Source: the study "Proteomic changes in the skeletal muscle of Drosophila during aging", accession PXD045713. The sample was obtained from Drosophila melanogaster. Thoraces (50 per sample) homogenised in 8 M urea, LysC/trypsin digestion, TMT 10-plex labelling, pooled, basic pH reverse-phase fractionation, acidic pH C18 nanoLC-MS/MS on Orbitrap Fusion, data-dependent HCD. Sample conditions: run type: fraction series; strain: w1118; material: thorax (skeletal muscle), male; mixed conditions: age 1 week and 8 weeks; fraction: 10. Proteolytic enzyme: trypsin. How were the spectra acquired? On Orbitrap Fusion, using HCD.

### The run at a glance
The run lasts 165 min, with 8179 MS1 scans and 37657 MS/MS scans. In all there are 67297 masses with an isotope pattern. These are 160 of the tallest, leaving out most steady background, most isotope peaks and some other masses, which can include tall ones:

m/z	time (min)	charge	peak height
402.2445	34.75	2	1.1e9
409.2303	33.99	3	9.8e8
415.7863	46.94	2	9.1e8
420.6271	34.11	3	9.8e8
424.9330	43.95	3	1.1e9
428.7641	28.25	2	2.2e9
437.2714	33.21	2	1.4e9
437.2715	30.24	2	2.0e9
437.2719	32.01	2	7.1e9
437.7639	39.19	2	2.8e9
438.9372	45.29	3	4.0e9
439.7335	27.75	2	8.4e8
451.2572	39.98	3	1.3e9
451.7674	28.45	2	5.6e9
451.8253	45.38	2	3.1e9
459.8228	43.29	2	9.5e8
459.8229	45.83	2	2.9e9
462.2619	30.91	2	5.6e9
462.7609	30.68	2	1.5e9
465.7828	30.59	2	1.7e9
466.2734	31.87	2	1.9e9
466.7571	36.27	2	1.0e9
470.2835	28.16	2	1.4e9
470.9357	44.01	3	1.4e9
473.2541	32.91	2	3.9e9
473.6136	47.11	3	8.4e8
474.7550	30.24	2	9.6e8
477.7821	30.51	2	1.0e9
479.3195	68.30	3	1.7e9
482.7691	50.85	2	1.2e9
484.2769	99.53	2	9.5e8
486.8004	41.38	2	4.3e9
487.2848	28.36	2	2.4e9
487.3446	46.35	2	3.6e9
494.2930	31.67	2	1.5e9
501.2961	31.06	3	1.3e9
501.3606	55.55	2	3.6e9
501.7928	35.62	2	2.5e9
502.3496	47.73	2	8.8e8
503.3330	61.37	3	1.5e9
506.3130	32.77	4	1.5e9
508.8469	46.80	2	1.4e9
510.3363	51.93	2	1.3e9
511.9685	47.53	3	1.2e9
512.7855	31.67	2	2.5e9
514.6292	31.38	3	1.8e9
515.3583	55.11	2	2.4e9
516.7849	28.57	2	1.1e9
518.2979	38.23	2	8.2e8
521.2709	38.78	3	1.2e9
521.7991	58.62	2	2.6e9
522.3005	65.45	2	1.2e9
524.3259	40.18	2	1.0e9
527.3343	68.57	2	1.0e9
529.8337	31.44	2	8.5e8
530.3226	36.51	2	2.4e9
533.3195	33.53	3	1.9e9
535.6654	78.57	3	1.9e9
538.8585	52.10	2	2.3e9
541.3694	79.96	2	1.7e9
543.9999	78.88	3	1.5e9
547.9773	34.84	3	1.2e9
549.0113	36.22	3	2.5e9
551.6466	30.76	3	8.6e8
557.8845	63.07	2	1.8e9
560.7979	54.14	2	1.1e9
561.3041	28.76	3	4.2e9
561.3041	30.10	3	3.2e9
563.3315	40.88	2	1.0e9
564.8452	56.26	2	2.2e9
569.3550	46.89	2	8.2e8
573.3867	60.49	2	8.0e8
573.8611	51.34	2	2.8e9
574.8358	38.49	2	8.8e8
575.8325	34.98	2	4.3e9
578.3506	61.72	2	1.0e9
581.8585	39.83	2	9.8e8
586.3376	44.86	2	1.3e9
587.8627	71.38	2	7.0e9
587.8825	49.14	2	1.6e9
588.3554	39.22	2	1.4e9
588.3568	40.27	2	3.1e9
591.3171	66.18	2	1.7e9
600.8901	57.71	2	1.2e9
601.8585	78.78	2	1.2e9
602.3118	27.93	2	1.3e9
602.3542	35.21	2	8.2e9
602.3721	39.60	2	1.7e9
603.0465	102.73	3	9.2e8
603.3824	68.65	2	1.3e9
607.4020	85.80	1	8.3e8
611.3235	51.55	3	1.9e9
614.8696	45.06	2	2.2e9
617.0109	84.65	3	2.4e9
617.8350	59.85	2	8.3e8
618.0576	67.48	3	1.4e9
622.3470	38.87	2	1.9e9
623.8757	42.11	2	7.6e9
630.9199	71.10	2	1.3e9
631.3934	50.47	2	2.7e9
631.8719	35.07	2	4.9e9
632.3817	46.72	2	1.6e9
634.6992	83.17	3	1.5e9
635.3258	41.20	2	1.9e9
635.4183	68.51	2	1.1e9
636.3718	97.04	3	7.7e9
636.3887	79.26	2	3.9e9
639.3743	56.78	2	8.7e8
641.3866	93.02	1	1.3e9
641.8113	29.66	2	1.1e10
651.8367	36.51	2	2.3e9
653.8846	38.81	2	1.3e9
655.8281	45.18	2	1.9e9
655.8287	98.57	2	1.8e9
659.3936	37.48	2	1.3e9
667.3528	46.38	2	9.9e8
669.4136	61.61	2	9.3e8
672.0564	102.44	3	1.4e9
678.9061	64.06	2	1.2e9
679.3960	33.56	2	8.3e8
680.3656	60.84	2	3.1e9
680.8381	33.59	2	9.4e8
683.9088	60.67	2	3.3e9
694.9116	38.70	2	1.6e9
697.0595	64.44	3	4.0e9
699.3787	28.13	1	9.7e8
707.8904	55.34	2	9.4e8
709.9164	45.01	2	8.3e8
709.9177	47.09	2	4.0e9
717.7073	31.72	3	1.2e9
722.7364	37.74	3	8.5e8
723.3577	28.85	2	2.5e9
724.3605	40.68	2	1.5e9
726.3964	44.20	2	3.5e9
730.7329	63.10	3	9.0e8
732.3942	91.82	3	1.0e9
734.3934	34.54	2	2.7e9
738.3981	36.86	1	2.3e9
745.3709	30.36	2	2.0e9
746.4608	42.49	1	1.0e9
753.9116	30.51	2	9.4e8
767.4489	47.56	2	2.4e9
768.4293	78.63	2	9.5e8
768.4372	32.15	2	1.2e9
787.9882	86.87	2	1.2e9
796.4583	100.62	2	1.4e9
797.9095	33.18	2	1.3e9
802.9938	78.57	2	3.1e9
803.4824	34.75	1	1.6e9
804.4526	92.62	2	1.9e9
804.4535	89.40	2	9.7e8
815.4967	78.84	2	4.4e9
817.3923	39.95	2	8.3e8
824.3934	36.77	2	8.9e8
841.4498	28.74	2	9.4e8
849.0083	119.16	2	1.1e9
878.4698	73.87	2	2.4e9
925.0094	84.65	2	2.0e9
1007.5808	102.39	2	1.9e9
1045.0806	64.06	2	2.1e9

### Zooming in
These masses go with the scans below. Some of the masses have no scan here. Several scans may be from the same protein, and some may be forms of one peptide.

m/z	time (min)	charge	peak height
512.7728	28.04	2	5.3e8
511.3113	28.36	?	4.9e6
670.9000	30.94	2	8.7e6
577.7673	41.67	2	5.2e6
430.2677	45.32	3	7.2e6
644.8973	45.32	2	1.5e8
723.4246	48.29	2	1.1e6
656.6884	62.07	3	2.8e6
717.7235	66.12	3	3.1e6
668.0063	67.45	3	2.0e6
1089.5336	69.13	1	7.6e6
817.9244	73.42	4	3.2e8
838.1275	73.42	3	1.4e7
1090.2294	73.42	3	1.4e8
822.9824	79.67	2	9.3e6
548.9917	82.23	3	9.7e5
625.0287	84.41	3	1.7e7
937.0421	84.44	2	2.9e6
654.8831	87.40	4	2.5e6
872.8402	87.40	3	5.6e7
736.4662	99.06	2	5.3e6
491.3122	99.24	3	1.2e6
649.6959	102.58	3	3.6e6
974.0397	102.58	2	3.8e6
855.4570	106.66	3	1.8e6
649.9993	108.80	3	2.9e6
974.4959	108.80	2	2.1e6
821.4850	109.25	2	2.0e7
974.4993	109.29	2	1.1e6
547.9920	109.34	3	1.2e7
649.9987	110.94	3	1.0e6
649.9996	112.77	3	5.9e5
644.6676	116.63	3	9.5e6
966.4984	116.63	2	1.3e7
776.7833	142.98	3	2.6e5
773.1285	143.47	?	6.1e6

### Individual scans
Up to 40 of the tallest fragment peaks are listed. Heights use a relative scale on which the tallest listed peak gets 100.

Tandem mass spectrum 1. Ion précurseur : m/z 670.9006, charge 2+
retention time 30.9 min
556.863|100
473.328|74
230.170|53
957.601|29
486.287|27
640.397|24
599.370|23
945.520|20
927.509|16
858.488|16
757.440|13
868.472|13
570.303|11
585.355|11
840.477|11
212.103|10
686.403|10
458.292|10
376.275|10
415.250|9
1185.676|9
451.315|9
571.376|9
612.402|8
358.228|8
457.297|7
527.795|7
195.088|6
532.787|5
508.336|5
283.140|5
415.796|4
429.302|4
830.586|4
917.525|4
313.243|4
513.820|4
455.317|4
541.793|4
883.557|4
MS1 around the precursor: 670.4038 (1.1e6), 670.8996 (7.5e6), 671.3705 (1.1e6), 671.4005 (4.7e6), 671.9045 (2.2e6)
Peptide: [Acetyl]-ADPNAK[TMT6plex]PK[TMT6plex] - very high, 99%
Peaks accounted for:
ion	m/z
y1	376.275
y2	473.328
y3	830.586
y4++	451.315
y5++	508.336
y6++	556.863
b6	868.472
y2-H2O	455.317
a6	840.477
internal-PNA	283.140
internal-PNAK[TMT6plex]	640.397
whole tag	230.170

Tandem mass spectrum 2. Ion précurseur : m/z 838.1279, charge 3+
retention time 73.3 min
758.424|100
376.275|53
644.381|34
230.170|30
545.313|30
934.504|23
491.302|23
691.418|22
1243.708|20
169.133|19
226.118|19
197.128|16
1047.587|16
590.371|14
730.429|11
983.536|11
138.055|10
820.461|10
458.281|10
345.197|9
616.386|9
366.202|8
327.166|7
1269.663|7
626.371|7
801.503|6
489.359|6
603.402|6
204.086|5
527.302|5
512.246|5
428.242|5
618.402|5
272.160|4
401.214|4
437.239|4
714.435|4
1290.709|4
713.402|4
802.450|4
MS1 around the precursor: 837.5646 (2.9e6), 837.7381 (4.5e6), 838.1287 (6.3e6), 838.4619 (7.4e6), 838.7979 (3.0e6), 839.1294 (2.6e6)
Peptide: [TMT6plex]-DLSVNPQTGQPVINETVDK[TMT6plex] - very high, 99%
Peaks accounted for:
ion	m/z
y1	376.275
y2	491.302
y3	590.371
y4	691.418
y5	820.461
y6	934.504
y7	1047.587
y9	1243.708
b1	345.197
b2	458.281
b3	545.313
b4	644.381
b5	758.424
b7	983.536
b10	1269.663
y5-H2O	802.450
b3-H2O	527.302
b4-H2O	626.371
a4	616.386
a5	730.429
internal-PV-CO	169.133
internal-PV	197.128
internal-PQ	226.118
internal-PQT	327.166
internal-PQTGQ	512.246
whole tag	230.170

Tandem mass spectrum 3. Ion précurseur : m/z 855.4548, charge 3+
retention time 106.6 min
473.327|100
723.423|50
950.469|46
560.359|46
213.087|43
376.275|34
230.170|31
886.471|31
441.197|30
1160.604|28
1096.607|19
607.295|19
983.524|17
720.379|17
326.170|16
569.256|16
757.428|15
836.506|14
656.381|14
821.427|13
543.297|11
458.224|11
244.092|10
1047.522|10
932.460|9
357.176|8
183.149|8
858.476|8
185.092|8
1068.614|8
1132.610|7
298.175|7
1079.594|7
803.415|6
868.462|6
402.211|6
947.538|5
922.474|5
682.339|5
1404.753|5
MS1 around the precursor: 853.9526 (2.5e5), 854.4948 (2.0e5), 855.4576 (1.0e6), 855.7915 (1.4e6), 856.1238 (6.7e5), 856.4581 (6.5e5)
Peptide: [TMT6plex]-M[Oxidation]TEITEPIPDIDQLYSPK[TMT6plex] - very high, 99%
Peaks accounted for:
ion	m/z
y1	376.275
y2	473.327
y3	560.359
y4	723.423
y5	836.506
y7	1079.594
y10	1404.753
b3	607.295
b4	720.379
b5	821.427
b6	950.469
b7	1047.522
b8	1160.604
y6-NH3	947.538
b3-CH4SO	543.297
b4-CH4SO	656.381
b5-CH4SO	757.428
b5-H2O	803.415
b6-CH4SO	886.471
b6-H2O	932.460
b7-CH4SO	983.524
b8-CH4SO	1096.607
a6	922.474
a8	1132.610
internal-SP	185.092
internal-PD	213.087
internal-DQ	244.092
internal-IPD	326.170
internal-IDQ	357.176
internal-PDID	441.197
internal-PDIDQ	569.256
internal-PDIDQL	682.339
whole tag	230.170

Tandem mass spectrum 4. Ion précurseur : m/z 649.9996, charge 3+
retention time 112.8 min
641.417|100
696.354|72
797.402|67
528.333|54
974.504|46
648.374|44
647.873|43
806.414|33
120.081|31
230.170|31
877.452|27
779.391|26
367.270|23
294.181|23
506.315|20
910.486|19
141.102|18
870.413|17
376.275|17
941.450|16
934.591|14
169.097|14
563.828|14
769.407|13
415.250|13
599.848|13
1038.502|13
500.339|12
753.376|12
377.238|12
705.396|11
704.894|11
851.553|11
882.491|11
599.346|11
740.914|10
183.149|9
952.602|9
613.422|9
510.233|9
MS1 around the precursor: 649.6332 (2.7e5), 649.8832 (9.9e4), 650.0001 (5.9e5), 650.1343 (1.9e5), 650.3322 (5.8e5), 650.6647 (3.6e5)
Peptide: [TMT6plex]-FFGDTIPAGGFVSM[Oxidation]TR - high, 90%
Peaks accounted for:
ion	m/z
y4	510.233
y8	870.413
y9	941.450
y10	1038.502
b1	377.238
b4	696.354
b5	797.402
b6	910.486
y8-CH4SO	806.414
y9-CH4SO	877.452
y10-CH4SO	974.504
b5-H2O	779.391
a5	769.407
a6	882.491
immonium F	120.081
whole tag	230.170

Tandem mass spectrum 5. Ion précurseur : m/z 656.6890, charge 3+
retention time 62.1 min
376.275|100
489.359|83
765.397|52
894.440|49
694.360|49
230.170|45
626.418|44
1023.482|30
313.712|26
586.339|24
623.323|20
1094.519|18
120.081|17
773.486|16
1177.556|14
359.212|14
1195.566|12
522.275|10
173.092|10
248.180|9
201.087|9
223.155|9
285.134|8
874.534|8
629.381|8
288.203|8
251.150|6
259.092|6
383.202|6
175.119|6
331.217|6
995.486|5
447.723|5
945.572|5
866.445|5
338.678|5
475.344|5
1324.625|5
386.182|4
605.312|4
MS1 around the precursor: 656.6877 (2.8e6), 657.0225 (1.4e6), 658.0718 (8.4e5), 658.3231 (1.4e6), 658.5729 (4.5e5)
Peptide: [TMT6plex]-EYTAAEEATFHIK[TMT6plex] - very high, 99%
Peaks accounted for:
ion	m/z
y1	376.275
y2	489.359
y3	626.418
y3++	313.712
y4	773.486
y5	874.534
y6	945.572
b1	359.212
b2	522.275
b3	623.323
b4	694.360
b5	765.397
b6	894.440
b7	1023.482
b8	1094.519
b9	1195.566
b3-H2O	605.312
b9-H2O	1177.556
b10-H2O	1324.625
a1	331.217
a6	866.445
a7	995.486
internal-TA	173.092
internal-AE	201.087
internal-HI-CO	223.155
internal-HI	251.150
internal-EE	259.092
internal-FH	285.134
internal-TFH	386.182
immonium F	120.081
whole tag	230.170

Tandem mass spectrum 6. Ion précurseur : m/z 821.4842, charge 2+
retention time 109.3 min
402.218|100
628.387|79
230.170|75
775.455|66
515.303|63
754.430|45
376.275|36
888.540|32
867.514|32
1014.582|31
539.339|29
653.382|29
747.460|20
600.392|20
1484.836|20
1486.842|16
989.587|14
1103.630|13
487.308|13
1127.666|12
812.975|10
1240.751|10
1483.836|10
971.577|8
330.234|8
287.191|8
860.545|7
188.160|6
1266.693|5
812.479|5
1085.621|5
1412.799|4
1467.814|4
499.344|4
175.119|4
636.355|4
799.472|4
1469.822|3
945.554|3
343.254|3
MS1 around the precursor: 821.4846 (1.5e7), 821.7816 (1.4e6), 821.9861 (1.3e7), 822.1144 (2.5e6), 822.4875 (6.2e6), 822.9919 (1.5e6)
Peptide: [TMT6plex]-GDLLFLTNYK[TMT6plex] - very high, 99%
Peaks accounted for:
ion	m/z
y1	376.275
y2	539.339
y3	653.382
y4	754.430
y5	867.514
y6	1014.582
y7	1127.666
y8	1240.751
b1	287.191
b2	402.218
b3	515.303
b4	628.387
b5	775.455
b6	888.540
b7	989.587
b8	1103.630
b9	1266.693
y3-NH3	636.355
b7-H2O	971.577
b8-H2O	1085.621
a3	487.308
a4	600.392
a5	747.460
a6	860.545
prec-H2O++	812.479
prec-NH3++	812.975
whole tag	230.170

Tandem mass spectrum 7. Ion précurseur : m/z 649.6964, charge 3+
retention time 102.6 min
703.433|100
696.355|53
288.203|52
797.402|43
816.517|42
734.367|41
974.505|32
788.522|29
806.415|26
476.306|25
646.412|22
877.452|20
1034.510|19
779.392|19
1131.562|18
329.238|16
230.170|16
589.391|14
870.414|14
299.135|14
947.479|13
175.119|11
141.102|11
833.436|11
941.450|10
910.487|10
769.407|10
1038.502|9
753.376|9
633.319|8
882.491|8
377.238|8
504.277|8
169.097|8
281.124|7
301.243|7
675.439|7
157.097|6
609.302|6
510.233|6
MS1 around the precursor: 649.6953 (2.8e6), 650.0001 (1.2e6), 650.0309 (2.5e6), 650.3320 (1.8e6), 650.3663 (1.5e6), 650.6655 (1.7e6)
Peptide: [TMT6plex]-VFLGGLPSNVTETDLR - very high, 99%
Peaks accounted for:
ion	m/z
y1	175.119
y2	288.203
y4	504.277
y5	633.319
y6	734.367
y7	833.436
y8	947.479
y9	1034.510
y10	1131.562
b1	329.238
b2	476.306
b3	589.391
b4	646.412
b5	703.433
b6	816.517
a1	301.243
a5	675.439
a6	788.522
internal-PSN-H2O	281.124
internal-PSN	299.135
whole tag	230.170
Looks chimeric with: [TMT6plex]-FFGDTIPAGGFVSM[Oxidation]TR, charge 3, m/z 650.00; its peaks: y4 510.233, y5 609.302, b4 696.355, b5 797.402, y8 870.414, b6 910.487, y9 941.450, y10 1038.502

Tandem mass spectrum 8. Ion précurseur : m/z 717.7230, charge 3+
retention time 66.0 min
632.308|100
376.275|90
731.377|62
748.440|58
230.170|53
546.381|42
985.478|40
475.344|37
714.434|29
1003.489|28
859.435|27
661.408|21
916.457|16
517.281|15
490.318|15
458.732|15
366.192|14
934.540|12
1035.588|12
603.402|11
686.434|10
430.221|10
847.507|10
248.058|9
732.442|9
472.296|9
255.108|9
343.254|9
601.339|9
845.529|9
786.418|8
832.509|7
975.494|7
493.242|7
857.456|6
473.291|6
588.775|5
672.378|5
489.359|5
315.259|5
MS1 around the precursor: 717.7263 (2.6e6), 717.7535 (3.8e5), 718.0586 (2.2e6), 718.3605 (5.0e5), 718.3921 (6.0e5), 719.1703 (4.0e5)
Peptide: [TMT6plex]-TADDVQGSITSVSDAVK[TMT6plex] - very high, 99%
Peaks accounted for:
ion	m/z
y1	376.275
y2	475.344
y3	546.381
y4	661.408
y5	748.440
y6	847.507
y7	934.540
y8	1035.588
b3	517.281
b4	632.308
b5	731.377
b6	859.435
b7	916.457
b8	1003.489
b8-H2O	985.478
a8	975.494
whole tag	230.170

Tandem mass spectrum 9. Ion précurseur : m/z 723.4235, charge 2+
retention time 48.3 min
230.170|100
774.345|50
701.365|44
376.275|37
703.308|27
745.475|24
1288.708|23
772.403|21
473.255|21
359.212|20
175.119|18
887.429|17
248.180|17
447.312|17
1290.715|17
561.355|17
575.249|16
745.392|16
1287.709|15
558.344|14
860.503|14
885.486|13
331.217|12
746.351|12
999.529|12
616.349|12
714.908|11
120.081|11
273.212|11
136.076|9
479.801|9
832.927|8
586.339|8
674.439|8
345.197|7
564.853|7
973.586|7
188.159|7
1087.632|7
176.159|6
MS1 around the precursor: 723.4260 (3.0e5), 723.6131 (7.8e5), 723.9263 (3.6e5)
Peptide: [TMT6plex]-ENIDALNAK[TMT6plex] - very high, 99%
Peaks accounted for:
ion	m/z
y1	376.275
y2	447.312
y3	561.355
y4	674.439
y5	745.475
y6	860.503
y7	973.586
y8	1087.632
b1	359.212
b2	473.255
b3	586.339
b4	701.365
b5	772.403
b6	885.486
b7	999.529
a1	331.217
a3	558.344
prec-NH3++	714.908
whole tag	230.170

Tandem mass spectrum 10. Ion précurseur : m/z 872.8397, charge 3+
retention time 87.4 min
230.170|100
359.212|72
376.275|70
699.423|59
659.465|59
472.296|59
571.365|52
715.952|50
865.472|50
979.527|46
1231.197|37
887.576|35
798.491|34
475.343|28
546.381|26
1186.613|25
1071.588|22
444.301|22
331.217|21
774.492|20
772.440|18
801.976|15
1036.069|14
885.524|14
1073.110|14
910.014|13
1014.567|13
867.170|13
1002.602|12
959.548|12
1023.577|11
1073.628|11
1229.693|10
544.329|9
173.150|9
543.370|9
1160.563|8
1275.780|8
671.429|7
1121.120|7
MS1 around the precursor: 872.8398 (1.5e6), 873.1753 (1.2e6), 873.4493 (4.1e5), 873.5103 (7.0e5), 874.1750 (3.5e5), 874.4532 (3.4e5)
Peptide: [TMT6plex]-EIVQVSEGDK[TMT6plex]ADIDLAVK[TMT6plex] - very high, 99%
Peaks accounted for:
ion	m/z
y1	376.275
y2	475.343
y3	546.381
y4	659.465
y5	774.492
y6	887.576
y7	1002.602
y9++	715.952
y11++	801.976
y13++	910.014
y14++	959.548
y15++	1023.577
y16++	1073.110
b1	359.212
b2	472.296
b3	571.365
b4	699.423
b5	798.491
b6	885.524
b7	1014.567
b8	1071.588
b9	1186.613
b10++	772.440
b12++	865.472
b14++	979.527
b15++	1036.069
b17++	1121.120
a1	331.217
a2	444.301
a3	543.370
a4	671.429
prec-NH3+++	867.170
internal-DK[TMT6plex]A	544.329
whole tag	230.170

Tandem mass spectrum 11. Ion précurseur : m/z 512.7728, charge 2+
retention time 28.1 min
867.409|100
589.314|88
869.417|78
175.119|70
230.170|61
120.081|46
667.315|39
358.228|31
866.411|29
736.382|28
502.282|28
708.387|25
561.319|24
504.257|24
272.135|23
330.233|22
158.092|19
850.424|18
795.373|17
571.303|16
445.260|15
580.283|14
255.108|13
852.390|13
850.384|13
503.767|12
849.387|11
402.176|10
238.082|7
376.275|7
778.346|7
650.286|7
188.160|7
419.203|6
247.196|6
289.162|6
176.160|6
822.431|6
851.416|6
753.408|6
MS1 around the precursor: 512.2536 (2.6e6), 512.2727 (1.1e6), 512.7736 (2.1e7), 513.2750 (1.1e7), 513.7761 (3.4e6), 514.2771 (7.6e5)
Peptide: [TMT6plex]-QSGSFNR - very high, 99%
Peaks accounted for:
ion	m/z
y1	175.119
y2	289.162
y5	580.283
y6	667.315
b1	358.228
b2	445.260
b3	502.282
b4	589.314
b5	736.382
b6	850.424
y1-NH3	158.092
y2-NH3	272.135
y3-NH3	419.203
y6-NH3	650.286
b4-H2O	571.303
a1	330.233
a4	561.319
a5	708.387
a6	822.431
prec-H2O++	503.767
prec-NH3++	504.257
immonium F	120.081
whole tag	230.170

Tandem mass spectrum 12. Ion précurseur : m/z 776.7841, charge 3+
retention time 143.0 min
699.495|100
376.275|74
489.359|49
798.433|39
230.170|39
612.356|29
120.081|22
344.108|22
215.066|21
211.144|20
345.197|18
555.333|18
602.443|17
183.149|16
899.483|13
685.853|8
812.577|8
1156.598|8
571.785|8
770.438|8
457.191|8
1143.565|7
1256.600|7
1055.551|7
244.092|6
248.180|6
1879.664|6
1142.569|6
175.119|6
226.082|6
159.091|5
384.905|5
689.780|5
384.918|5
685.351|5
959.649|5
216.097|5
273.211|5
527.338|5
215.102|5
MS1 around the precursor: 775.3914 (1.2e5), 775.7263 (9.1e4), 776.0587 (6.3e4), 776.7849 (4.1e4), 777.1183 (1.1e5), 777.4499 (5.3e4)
Peptide: [TMT6plex]-DPIGWTNENLFLPLIK[TMT6plex] - very high, 99%
Peaks accounted for:
ion	m/z
y1	376.275
y2	489.359
y3	602.443
y4	699.495
y5	812.577
y6	959.649
b1	345.197
b3	555.333
b4	612.356
b5	798.433
b6	899.483
b8	1142.569
b9	1256.600
a3	527.338
a5	770.438
internal-PI-CO	183.149
internal-PI	211.144
internal-TN	216.097
internal-NE-H2O	226.082
internal-NE	244.092
immonium F	120.081
immonium W	159.091
whole tag	230.170
b8 isotope	1143.565

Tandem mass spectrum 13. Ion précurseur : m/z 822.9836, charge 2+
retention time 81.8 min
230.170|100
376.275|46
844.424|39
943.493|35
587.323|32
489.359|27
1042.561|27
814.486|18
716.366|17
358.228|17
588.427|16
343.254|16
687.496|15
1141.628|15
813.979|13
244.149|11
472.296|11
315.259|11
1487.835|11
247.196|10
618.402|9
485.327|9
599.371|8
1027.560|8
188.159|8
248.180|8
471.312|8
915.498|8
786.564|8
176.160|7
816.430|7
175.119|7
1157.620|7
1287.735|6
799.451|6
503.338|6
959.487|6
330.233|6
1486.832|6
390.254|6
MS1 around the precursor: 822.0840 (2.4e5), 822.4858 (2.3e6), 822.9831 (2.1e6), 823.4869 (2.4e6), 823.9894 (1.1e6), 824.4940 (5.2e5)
Peptide: [TMT6plex]-QLQAELDELK[TMT6plex] - very high, 99%
Peaks accounted for:
ion	m/z
y1	376.275
y2	489.359
y3	618.402
y9	1287.735
b1	358.228
b2	471.312
b3	599.371
b5	799.451
b7	1027.560
y8-NH3	1157.620
a1	330.233
prec-H2O++	813.979
whole tag	230.170
prec-H2O++ isotope	814.486

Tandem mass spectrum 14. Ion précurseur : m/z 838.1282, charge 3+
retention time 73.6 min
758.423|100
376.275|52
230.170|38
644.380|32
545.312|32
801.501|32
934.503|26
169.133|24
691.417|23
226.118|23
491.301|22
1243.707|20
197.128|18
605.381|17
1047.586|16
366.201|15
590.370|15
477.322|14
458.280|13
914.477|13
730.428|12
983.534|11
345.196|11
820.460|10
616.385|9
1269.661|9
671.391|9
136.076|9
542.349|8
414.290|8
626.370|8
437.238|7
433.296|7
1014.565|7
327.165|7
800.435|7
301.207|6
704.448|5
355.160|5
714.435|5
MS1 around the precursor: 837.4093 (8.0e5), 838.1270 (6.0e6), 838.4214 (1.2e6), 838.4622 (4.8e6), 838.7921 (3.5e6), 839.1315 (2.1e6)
The same precursor as scan 2 and at about the same time. The peaks in common include scan 2's y1, y2, y3, y4, y5, y6, y7 and y9.
Peptide: [TMT6plex]-DLSVNPQTGQPVINETVDK[TMT6plex] - very high, 99%
Peaks accounted for:
ion	m/z
y1	376.275
y2	491.301
y3	590.370
y4	691.417
y5	820.460
y6	934.503
y7	1047.586
y9	1243.707
b1	345.196
b2	458.280
b3	545.312
b4	644.380
b5	758.423
b7	983.534
b10	1269.661
b4-H2O	626.370
a4	616.385
a5	730.428
internal-PV-CO	169.133
internal-PV	197.128
internal-PQ	226.118
internal-PQT	327.165
whole tag	230.170

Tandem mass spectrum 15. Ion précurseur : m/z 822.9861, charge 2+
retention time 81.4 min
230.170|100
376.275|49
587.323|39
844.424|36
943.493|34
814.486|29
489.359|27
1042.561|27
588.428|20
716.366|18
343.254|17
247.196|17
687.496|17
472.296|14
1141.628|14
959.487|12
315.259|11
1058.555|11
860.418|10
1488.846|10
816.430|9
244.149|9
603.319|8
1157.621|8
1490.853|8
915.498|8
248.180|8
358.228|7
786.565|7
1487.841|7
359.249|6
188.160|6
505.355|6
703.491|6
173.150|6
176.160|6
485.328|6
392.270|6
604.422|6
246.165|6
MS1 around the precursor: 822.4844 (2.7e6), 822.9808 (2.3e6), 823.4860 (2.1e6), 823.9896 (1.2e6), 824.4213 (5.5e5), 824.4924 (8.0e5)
The same precursor as scan 13 and at about the same time. Recurring here: that scan's b1, y1 and y2.
Peptide: [TMT6plex]-QLQAELDELK[TMT6plex] - high, 90%
Peaks accounted for:
ion	m/z
y1	376.275
y2	489.359
b1	358.228
y1-NH3	359.249
y8-NH3	1157.621
whole tag	230.170

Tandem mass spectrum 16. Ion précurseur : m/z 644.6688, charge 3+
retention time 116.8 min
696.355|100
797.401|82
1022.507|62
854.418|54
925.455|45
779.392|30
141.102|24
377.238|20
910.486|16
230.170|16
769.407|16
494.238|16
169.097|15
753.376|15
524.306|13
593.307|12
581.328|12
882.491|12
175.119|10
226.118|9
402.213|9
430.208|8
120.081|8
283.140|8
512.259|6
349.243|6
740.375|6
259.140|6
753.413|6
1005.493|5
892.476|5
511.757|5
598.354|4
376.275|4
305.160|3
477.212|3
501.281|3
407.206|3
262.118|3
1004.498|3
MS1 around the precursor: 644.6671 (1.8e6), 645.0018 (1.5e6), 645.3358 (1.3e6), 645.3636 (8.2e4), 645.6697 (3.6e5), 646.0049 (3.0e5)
Against scan 4, this peptide measures about 15.99 Da lighter. The peaks in common include scan 4's b1, b4, b5 and b6. Shifted by that mass: that scan's y4 to 494.238, y8 to 854.418, y9 to 925.455, y10 to 1022.507.
Peptide: [TMT6plex]-FFGDTIPAGGFVSMTR - very high, 99%
Peaks accounted for:
ion	m/z
y1	175.119
y3	407.206
y4	494.238
y5	593.307
y6	740.375
y8	854.418
y9	925.455
y10	1022.507
y10++	511.757
b1	377.238
b2	524.306
b3	581.328
b4	696.355
b5	797.401
b6	910.486
y2-NH3	259.140
y4-NH3	477.212
y10-H2O	1004.498
b5-H2O	779.392
b6-H2O	892.476
a1	349.243
a5	769.407
a6	882.491
internal-PA-CO	141.102
internal-PA	169.097
internal-PAG	226.118
internal-GGF	262.118
internal-PAGG	283.140
internal-PAGGF	430.208
immonium F	120.081
whole tag	230.170
y10++ isotope	512.259

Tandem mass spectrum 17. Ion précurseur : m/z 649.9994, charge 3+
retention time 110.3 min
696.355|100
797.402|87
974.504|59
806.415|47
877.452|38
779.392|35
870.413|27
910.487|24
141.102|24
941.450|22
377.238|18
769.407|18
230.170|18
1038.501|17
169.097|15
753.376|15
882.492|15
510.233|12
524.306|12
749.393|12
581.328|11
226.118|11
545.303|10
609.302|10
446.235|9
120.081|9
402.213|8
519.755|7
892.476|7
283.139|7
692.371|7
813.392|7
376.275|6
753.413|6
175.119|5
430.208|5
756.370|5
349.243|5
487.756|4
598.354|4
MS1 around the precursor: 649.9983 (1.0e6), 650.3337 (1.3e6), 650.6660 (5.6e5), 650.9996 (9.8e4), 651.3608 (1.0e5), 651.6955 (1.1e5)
The same precursor as scan 4, but 2 min earlier. Shared peaks include scan 4's b1, b4, b5, b6, y4, y8, y9 and y10.
Peptide: [TMT6plex]-FFGDTIPAGGFVSM[Oxidation]TR - very high, 99%
Peaks accounted for:
ion	m/z
y1	175.119
y4	510.233
y5	609.302
y6	756.370
y7	813.392
y8	870.413
y9	941.450
y10	1038.501
y10++	519.755
b1	377.238
b2	524.306
b3	581.328
b4	696.355
b5	797.402
b6	910.487
y4-CH4SO	446.235
y5-CH4SO	545.303
y6-CH4SO	692.371
y7-CH4SO	749.393
y8-CH4SO	806.415
y9-CH4SO	877.452
y10-CH4SO	974.504
y10-CH4SO++	487.756
b5-H2O	779.392
b6-H2O	892.476
a1	349.243
a5	769.407
a6	882.492
internal-PA-CO	141.102
internal-PA	169.097
internal-PAG	226.118
internal-PAGG	283.139
internal-PAGGF	430.208
immonium F	120.081
whole tag	230.170

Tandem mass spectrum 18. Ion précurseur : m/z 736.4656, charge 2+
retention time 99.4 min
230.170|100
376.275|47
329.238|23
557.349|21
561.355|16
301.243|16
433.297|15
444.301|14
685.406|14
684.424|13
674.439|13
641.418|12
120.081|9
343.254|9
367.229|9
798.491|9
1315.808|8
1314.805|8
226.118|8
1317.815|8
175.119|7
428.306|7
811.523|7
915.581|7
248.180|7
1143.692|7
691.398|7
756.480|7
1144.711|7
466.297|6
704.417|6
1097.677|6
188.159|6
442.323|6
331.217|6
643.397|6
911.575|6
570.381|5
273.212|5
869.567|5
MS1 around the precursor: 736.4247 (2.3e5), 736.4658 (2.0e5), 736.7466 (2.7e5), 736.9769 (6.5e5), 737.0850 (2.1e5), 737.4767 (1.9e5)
Peptide: [TMT6plex]-VLDQILGAGK[TMT6plex] - very high, 99%
Peaks accounted for:
ion	m/z
y1	376.275
y2	433.297
y4	561.355
y5	674.439
y7	915.581
y9	1143.692
b1	329.238
b2	442.323
b3	557.349
b4	685.406
b5	798.491
b6	911.575
a1	301.243
whole tag	230.170

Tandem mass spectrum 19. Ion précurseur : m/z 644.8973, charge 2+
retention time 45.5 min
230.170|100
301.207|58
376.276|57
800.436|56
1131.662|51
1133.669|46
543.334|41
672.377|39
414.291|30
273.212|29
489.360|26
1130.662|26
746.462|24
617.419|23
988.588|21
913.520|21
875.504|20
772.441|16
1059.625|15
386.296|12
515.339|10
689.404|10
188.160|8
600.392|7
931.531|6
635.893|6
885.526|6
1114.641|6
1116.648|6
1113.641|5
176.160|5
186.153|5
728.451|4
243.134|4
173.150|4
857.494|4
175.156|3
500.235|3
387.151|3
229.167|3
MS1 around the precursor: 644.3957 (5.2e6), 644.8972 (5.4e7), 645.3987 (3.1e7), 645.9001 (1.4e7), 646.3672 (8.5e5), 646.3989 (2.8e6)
Peptide: [TMT6plex]-ALEEQLK[TMT6plex] - moderate, 65%; [TMT6plex]-LAEEQLK[TMT6plex] - very low, 5%
Peaks accounted for (best match):
ion	m/z
y1	376.276
y2	489.360
y3	617.419
y4	746.462
y5	875.504
y6	988.588
b1	301.207
b2	414.291
b3	543.334
b4	672.377
b5	800.436
b6	913.520
y3-NH3	600.392
y4-H2O	728.451
y5-H2O	857.494
a1	273.212
a2	386.296
a3	515.339
a5	772.441
a6	885.526
prec-H2O++	635.893
internal-LE	243.134
internal-EEQ	387.151
internal-LEEQ	500.235
whole tag	230.170

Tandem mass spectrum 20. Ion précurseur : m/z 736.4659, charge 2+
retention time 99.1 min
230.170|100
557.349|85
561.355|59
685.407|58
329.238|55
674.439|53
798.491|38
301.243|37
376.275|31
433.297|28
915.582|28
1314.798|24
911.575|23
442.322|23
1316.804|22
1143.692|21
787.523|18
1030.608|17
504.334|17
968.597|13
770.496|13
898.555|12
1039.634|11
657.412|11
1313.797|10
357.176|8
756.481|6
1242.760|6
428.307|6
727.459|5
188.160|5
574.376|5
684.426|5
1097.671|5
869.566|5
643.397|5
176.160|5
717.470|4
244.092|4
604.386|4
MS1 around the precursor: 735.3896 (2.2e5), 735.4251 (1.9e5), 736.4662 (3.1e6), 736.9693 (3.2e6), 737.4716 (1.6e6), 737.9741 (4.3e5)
Same precursor as scan 18 and at about the same time. Shared peaks include that scan's b5, b6, y1, y2, y4, y5, y7 and y9.
Peptide: [TMT6plex]-VLDQILGAGK[TMT6plex] - very high, 99%
Peaks accounted for:
ion	m/z
y1	376.275
y2	433.297
y3	504.334
y4	561.355
y5	674.439
y6	787.523
y7	915.582
y8	1030.608
y9	1143.692
b1	329.238
b2	442.322
b3	557.349
b4	685.407
b5	798.491
b6	911.575
b7	968.597
b8	1039.634
y5-NH3	657.412
y6-NH3	770.496
y7-NH3	898.555
a1	301.243
prec-H2O++	727.459
internal-DQ	244.092
internal-LDQ	357.176
whole tag	230.170

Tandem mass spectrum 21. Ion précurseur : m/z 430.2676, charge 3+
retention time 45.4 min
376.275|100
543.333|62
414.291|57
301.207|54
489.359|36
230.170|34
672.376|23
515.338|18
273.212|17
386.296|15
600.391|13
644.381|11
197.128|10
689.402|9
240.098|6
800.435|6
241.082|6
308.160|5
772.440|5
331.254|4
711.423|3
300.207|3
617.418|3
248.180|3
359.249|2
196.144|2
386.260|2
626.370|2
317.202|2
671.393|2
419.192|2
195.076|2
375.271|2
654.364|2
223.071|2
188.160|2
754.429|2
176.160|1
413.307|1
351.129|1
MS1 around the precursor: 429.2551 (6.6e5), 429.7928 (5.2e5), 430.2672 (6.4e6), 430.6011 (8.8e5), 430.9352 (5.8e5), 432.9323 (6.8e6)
Peptide: [TMT6plex]-LAEEQLK[TMT6plex] - high, 90%
Peaks accounted for:
ion	m/z
y1	376.275
y2	489.359
y3	617.418
b2	414.291
b3	543.333
b4	672.376
b5	800.435
y1-NH3	359.249
y3-NH3	600.391
b4-H2O	654.364
a2	386.296
a3	515.338
a4	644.381
a5	772.440
whole tag	230.170

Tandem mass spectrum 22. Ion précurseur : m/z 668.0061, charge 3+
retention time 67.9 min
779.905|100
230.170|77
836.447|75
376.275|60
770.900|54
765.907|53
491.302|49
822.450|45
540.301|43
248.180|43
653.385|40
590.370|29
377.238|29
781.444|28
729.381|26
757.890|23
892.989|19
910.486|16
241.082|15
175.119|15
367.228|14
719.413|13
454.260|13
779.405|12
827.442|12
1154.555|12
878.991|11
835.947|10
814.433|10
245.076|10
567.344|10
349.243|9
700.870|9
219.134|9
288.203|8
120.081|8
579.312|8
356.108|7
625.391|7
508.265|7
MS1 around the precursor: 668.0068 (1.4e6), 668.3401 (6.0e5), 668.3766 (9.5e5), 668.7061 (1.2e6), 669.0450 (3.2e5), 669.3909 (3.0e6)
Peptide: [TMT6plex]-FYIQEEDEEVDK[TMT6plex] - very high, 99%
Peaks accounted for:
ion	m/z
y1	376.275
y2	491.302
y3	590.370
y4	719.413
b1	377.238
b2	540.301
b3	653.385
b4	781.444
b5	910.486
b7	1154.555
a1	349.243
a3	625.391
immonium F	120.081
whole tag	230.170

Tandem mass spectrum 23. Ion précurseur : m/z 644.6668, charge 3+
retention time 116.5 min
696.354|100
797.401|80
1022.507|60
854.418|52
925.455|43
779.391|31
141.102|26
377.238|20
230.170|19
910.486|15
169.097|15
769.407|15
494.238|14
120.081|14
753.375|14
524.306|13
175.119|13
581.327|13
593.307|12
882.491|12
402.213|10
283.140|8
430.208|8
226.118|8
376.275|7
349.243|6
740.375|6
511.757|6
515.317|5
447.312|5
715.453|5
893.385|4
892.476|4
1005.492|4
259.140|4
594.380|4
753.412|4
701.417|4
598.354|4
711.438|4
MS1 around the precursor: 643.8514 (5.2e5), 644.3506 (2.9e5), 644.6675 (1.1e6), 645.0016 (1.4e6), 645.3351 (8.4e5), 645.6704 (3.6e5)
Same precursor as scan 16 and at about the same time. Shared peaks include scan 16's y1, y4, y5, y6, y8, y9, y10 and y10++.
Peptide: [TMT6plex]-FFGDTIPAGGFVSMTR - very high, 99%
Peaks accounted for:
ion	m/z
y1	175.119
y4	494.238
y5	593.307
y6	740.375
y8	854.418
y9	925.455
y10	1022.507
y10++	511.757
b1	377.238
b2	524.306
b3	581.327
b4	696.354
b5	797.401
b6	910.486
y2-NH3	259.140
b5-H2O	779.391
b6-H2O	892.476
a1	349.243
a5	769.407
a6	882.491
internal-PA-CO	141.102
internal-PA	169.097
internal-PAG	226.118
internal-PAGG	283.140
internal-PAGGF	430.208
immonium F	120.081
whole tag	230.170

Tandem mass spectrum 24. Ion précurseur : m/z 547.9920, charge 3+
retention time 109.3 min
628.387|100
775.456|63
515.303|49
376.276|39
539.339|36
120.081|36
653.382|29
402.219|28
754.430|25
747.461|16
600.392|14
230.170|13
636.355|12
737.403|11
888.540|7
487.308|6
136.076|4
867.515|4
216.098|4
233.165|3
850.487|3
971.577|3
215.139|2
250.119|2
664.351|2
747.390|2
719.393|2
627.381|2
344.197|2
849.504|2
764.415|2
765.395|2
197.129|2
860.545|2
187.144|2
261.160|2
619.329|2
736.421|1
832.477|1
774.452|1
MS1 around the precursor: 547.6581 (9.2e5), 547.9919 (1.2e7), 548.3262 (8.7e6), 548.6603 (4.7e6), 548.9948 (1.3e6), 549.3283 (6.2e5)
The same neutral mass as scan 6, in a different charge state and at about the same time. Shared peaks include that scan's b4, b5, b6, y1, y2, y3, y4 and y5.
Peptide: [TMT6plex]-GDLLFLTNYK[TMT6plex] - very high, 99%
Peaks accounted for:
ion	m/z
y1	376.276
y2	539.339
y3	653.382
y4	754.430
y5	867.515
b2	402.219
b3	515.303
b4	628.387
b5	775.456
b6	888.540
y3-NH3	636.355
y4-H2O	736.421
y4-NH3	737.403
y5-H2O	849.504
y5-NH3	850.487
b7-H2O	971.577
a3	487.308
a4	600.392
a5	747.461
a6	860.545
internal-LT-CO	187.144
internal-LT-H2O	197.129
internal-LT	215.139
internal-TN	216.098
internal-LF-CO	233.165
internal-LF	261.160
immonium F	120.081
immonium Y	136.076
whole tag	230.170

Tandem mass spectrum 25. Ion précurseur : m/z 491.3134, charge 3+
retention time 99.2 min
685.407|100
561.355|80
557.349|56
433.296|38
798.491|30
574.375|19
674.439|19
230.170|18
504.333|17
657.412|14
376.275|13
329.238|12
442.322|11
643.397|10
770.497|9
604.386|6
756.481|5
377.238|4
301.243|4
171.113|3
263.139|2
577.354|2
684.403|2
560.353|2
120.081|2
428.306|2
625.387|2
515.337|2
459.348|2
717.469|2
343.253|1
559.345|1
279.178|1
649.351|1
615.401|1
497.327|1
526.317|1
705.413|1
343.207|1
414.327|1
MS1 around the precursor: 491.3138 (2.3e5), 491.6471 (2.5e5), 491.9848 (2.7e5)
Same neutral mass as scan 20, at another charge and at about the same time. The peaks in common include that scan's b3, b4, b5, y1, y2, y3, y4 and y5.
Peptide: [TMT6plex]-VLDQILGAGK[TMT6plex] - very high, 99%
Peaks accounted for:
ion	m/z
y1	376.275
y2	433.296
y3	504.333
y4	561.355
y5	674.439
b1	329.238
b2	442.322
b3	557.349
b4	685.407
b5	798.491
y5-NH3	657.412
y6-NH3	770.497
a1	301.243
a2	414.327
internal-LG	171.113
whole tag	230.170

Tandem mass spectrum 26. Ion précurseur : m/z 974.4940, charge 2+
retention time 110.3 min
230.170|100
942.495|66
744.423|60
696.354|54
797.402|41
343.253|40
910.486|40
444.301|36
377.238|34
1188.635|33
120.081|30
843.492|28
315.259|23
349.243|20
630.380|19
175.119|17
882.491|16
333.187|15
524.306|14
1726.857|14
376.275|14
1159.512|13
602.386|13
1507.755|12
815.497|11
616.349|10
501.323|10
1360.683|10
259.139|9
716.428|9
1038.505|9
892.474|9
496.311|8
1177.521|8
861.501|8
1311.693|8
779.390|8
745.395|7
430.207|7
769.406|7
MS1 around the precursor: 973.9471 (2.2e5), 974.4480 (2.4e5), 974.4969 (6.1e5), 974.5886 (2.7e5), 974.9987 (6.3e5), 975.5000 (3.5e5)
Same neutral mass as scan 17, in a different charge state and at about the same time. The peaks in common include that scan's b1, b2, b4, b5, b6, y1 and y10.
Peptide: [TMT6plex]-FFGDTIPAGGFVSM[Oxidation]TR - high, 90%
Peaks accounted for:
ion	m/z
y1	175.119
y10	1038.505
b1	377.238
b2	524.306
b4	696.354
b5	797.402
b6	910.486
y2-NH3	259.139
y12-CH4SO	1188.635
y14-CH4SO	1360.683
y15-CH4SO	1507.755
b5-H2O	779.390
b6-H2O	892.474
a1	349.243
a2	496.311
a5	769.406
a6	882.491
prec-CH4SO++	942.495
internal-PAGGF	430.207
immonium F	120.081
whole tag	230.170

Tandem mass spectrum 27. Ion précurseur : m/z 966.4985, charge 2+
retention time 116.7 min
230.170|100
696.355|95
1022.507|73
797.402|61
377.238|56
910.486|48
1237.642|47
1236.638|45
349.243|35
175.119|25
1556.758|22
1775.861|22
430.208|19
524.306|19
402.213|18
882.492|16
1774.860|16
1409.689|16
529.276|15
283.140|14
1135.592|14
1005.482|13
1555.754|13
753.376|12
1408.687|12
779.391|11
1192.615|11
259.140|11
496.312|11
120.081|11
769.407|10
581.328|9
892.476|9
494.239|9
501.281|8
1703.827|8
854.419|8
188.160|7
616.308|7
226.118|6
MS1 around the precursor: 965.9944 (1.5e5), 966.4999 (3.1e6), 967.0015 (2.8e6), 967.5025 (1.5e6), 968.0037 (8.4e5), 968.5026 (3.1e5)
The same neutral mass as scan 16, in a different charge state and at about the same time. Shared peaks include scan 16's b3, b4, b5, b6, y1, y4, y8 and y10.
Peptide: [TMT6plex]-FFGDTIPAGGFVSMTR - very high, 99%
Peaks accounted for:
ion	m/z
y1	175.119
y4	494.239
y8	854.419
y10	1022.507
y12	1236.638
y14	1408.687
y15	1555.754
b1	377.238
b2	524.306
b3	581.328
b4	696.355
b5	797.402
b6	910.486
b9	1135.592
b10	1192.615
y2-NH3	259.140
y10-NH3	1005.482
b5-H2O	779.391
b6-H2O	892.476
a1	349.243
a2	496.312
a5	769.407
a6	882.492
internal-PAG	226.118
internal-PAGG	283.140
internal-PAGGF	430.208
internal-PAGGFV	529.276
immonium F	120.081
whole tag	230.170
y12 isotope	1237.642
y14 isotope	1409.689
y15 isotope	1556.758

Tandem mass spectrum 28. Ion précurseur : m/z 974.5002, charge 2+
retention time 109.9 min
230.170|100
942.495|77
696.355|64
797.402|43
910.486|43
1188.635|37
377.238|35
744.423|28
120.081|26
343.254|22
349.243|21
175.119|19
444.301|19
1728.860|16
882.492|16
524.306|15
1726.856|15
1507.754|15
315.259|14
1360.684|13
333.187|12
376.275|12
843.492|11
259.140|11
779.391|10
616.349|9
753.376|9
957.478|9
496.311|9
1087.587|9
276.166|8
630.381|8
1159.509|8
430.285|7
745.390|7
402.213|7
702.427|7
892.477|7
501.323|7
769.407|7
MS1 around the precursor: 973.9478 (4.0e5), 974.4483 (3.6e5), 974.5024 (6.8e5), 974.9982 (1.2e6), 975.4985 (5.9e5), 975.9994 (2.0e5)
Same neutral mass as scan 4, at another charge, but 3 min earlier. Shared peaks include that scan's b1, b4, b5 and b6.
Peptide: [TMT6plex]-FFGDTIPAGGFVSM[Oxidation]TR - high, 90%
Peaks accounted for:
ion	m/z
y1	175.119
y2	276.166
b1	377.238
b2	524.306
b4	696.355
b5	797.402
b6	910.486
y2-NH3	259.140
y11-CH4SO	1087.587
y12-CH4SO	1188.635
y14-CH4SO	1360.684
y15-CH4SO	1507.754
b5-H2O	779.391
b6-H2O	892.477
a1	349.243
a2	496.311
a5	769.407
a6	882.492
prec-CH4SO++	942.495
immonium F	120.081
whole tag	230.170

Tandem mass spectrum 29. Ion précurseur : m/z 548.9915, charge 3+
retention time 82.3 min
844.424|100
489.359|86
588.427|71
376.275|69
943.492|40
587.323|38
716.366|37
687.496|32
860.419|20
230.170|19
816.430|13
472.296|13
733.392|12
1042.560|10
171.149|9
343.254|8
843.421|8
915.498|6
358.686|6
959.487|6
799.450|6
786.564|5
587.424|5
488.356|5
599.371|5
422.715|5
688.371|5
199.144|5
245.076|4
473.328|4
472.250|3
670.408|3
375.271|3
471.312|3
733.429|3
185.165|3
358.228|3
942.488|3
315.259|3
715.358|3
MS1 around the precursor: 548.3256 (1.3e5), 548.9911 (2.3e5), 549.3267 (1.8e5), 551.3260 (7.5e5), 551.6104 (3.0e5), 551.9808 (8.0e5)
The same neutral mass as scan 13, in a different charge state and at about the same time. Recurring here: scan 13's b1, b2, b3, b5, y1 and y2.
Peptide: [TMT6plex]-QLQAELDELK[TMT6plex] - very high, 99%
Peaks accounted for:
ion	m/z
y1	376.275
y2	489.359
y4	733.429
b1	358.228
b2	471.312
b3	599.371
b4	670.408
b5	799.450
whole tag	230.170

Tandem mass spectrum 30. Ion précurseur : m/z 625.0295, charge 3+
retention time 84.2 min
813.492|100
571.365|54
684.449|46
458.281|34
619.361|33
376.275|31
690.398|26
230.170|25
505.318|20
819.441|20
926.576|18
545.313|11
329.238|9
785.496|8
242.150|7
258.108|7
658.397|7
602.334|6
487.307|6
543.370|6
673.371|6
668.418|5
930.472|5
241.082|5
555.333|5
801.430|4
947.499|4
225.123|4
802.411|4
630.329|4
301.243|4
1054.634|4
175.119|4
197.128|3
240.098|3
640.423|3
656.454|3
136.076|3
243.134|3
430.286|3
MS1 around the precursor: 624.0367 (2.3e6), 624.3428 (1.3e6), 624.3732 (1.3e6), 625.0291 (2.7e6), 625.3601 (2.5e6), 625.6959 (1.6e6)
Peptide: [TMT6plex]-VEIIELQEANEK[TMT6plex] - very high, 99%
Peaks accounted for:
ion	m/z
y1	376.275
y2	505.318
y3	619.361
y4	690.398
y5	819.441
y6	947.499
b1	329.238
b2	458.281
b3	571.365
b4	684.449
b5	813.492
b6	926.576
b7	1054.634
y2-H2O	487.307
y3-NH3	602.334
y4-NH3	673.371
y5-H2O	801.430
y5-NH3	802.411
y6-NH3	930.472
a1	301.243
a2	430.286
a3	543.370
a4	656.454
a5	785.496
internal-EI-H2O	225.123
internal-QE-H2O	240.098
internal-LQ	242.150
internal-EI	243.134
internal-QE	258.108
whole tag	230.170

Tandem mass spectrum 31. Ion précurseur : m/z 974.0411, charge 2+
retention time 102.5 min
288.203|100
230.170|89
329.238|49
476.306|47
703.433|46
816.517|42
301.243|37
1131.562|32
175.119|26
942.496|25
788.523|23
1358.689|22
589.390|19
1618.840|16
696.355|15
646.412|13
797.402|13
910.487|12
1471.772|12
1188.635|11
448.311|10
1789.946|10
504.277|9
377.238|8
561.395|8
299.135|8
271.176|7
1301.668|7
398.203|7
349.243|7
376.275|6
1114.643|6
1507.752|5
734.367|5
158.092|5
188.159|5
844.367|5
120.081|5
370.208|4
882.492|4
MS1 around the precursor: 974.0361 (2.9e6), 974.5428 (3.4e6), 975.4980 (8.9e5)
Same neutral mass as scan 7, in a different charge state and at about the same time. Recurring here: scan 7's b4, b5, b6, y1, y2, y4, y6 and y10.
Peptide: [TMT6plex]-VFLGGLPSNVTETDLR - very high, 99%
Peaks accounted for:
ion	m/z
y1	175.119
y2	288.203
y4	504.277
y6	734.367
y10	1131.562
y12	1301.668
y13	1358.689
y14	1471.772
y15	1618.840
b1	329.238
b2	476.306
b3	589.390
b4	646.412
b5	703.433
b6	816.517
b9	1114.643
y1-NH3	158.092
y2-NH3	271.176
a1	301.243
a2	448.311
a3	561.395
a6	788.523
internal-PSN	299.135
internal-PSNV	398.203
immonium F	120.081
whole tag	230.170

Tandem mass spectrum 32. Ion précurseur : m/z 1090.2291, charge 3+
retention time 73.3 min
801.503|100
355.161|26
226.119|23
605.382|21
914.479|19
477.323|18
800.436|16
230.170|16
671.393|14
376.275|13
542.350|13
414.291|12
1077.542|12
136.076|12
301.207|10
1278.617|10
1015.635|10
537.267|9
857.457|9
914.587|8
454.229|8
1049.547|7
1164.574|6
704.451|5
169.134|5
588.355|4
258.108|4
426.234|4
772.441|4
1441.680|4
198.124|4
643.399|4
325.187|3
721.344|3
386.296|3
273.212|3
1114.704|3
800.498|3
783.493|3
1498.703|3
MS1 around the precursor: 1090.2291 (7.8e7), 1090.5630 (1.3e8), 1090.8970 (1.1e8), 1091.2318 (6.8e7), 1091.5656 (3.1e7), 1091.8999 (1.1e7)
Peptide: [TMT6plex]-AIQEEGGYSNYGQSSPQEVTIPVQTK[TMT6plex] - very high, 99%
Peaks accounted for:
ion	m/z
y1	376.275
y2	477.323
y3	605.382
y4	704.451
y5	801.503
y6	914.587
y7	1015.635
y8	1114.704
b1	301.207
b2	414.291
b3	542.350
b4	671.393
b5	800.436
b6	857.457
b7	914.479
b8	1077.542
b9	1164.574
b10	1278.617
b11	1441.680
b12	1498.703
y3-NH3	588.355
y5-H2O	783.493
a1	273.212
a2	386.296
a4	643.399
a5	772.441
a8	1049.547
internal-PQ-CO	198.124
internal-PQ	226.119
internal-QE	258.108
internal-PVQ	325.187
internal-PQE	355.161
internal-PVQT	426.234
internal-PQEV	454.229
immonium Y	136.076
whole tag	230.170

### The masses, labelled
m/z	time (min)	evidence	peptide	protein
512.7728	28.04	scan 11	[TMT6plex]-QSGSFNR	Zasp66
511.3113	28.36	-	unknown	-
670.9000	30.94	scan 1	[Acetyl]-ADPNAK[TMT6plex]PK[TMT6plex]	GH20910p (A9UNE9)
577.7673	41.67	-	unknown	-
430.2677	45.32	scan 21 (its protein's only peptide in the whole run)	[TMT6plex]-LAEEQLK[TMT6plex]	uri (rests on one peptide)
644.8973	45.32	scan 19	[TMT6plex]-ALEEQLK[TMT6plex] (uncertain)	-
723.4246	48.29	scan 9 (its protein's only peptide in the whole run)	[TMT6plex]-ENIDALNAK[TMT6plex]	Raf (rests on one peptide)
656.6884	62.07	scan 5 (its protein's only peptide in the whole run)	[TMT6plex]-EYTAAEEATFHIK[TMT6plex]	FI18181p1 (H1UUM7) (rests on one peptide)
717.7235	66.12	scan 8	[TMT6plex]-TADDVQGSITSVSDAVK[TMT6plex]	Cog4
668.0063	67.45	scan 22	[TMT6plex]-FYIQEEDEEVDK[TMT6plex]	RyR
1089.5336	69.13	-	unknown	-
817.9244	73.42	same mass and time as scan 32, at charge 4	[TMT6plex]-AIQEEGGYSNYGQSSPQEVTIPVQTK[TMT6plex]	Zasp66
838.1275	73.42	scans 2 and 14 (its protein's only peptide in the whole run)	[TMT6plex]-DLSVNPQTGQPVINETVDK[TMT6plex]	CG5721 (rests on one peptide)
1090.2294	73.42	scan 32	[TMT6plex]-AIQEEGGYSNYGQSSPQEVTIPVQTK[TMT6plex]	Zasp66
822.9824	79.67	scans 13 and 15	[TMT6plex]-QLQAELDELK[TMT6plex]	Rbpn-5
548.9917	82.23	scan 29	[TMT6plex]-QLQAELDELK[TMT6plex]	Rbpn-5
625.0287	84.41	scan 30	[TMT6plex]-VEIIELQEANEK[TMT6plex]	Rbpn-5
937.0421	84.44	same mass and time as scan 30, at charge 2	[TMT6plex]-VEIIELQEANEK[TMT6plex]	Rbpn-5
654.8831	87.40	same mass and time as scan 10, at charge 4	[TMT6plex]-EIVQVSEGDK[TMT6plex]ADIDLAVK[TMT6plex]	GH20910p (A9UNE9)
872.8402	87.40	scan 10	[TMT6plex]-EIVQVSEGDK[TMT6plex]ADIDLAVK[TMT6plex]	GH20910p (A9UNE9)
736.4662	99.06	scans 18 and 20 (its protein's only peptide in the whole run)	[TMT6plex]-VLDQILGAGK[TMT6plex]	GluClalpha (rests on one peptide)
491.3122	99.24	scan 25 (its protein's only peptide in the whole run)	[TMT6plex]-VLDQILGAGK[TMT6plex]	GluClalpha (rests on one peptide)
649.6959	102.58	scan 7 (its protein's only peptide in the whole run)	[TMT6plex]-VFLGGLPSNVTETDLR	Hrb27C (rests on one peptide)
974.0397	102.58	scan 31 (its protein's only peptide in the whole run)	[TMT6plex]-VFLGGLPSNVTETDLR	Hrb27C (rests on one peptide)
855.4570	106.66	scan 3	[TMT6plex]-M[Oxidation]TEITEPIPDIDQLYSPK[TMT6plex]	a variant or close relative of RyR
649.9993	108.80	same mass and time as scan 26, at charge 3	[TMT6plex]-FFGDTIPAGGFVSM[Oxidation]TR	GH20910p (A9UNE9)
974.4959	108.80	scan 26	[TMT6plex]-FFGDTIPAGGFVSM[Oxidation]TR	GH20910p (A9UNE9)
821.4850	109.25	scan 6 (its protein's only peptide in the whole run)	[TMT6plex]-GDLLFLTNYK[TMT6plex]	twr (rests on one peptide)
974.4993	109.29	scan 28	[TMT6plex]-FFGDTIPAGGFVSM[Oxidation]TR	GH20910p (A9UNE9)
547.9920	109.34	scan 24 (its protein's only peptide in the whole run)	[TMT6plex]-GDLLFLTNYK[TMT6plex]	twr (rests on one peptide)
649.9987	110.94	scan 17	[TMT6plex]-FFGDTIPAGGFVSM[Oxidation]TR	GH20910p (A9UNE9)
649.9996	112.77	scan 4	[TMT6plex]-FFGDTIPAGGFVSM[Oxidation]TR	GH20910p (A9UNE9)
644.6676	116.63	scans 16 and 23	[TMT6plex]-FFGDTIPAGGFVSMTR	GH20910p (A9UNE9)
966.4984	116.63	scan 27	[TMT6plex]-FFGDTIPAGGFVSMTR	GH20910p (A9UNE9)
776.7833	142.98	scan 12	[TMT6plex]-DPIGWTNENLFLPLIK[TMT6plex]	RyR
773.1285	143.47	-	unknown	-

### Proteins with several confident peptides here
- Scans 1, 4, 10, 16, 17, 23, 26, 27 and 28: 3 peptides of GH20910p (A9UNE9). These scans cover residues 19-26, 55-72 and 146-161 of its 502 residues.
- Scans 3, 12 and 22: 3 peptides of Ryanodine receptor (RyR, Q24498) or of its close relatives.
- Scans 11 and 32: 2 peptides of Z band alternatively spliced PDZ-motif protein 66, isoform E (Zasp66, Q8IQB4). These scans cover residues 353-378 and 413-419 of its 430 residues.
- Scans 13, 15, 29 and 30: 2 peptides of LD23155p (Rbpn-5, Q9W2M0). These scans cover residues 70-79 and 497-508 of its 647 residues.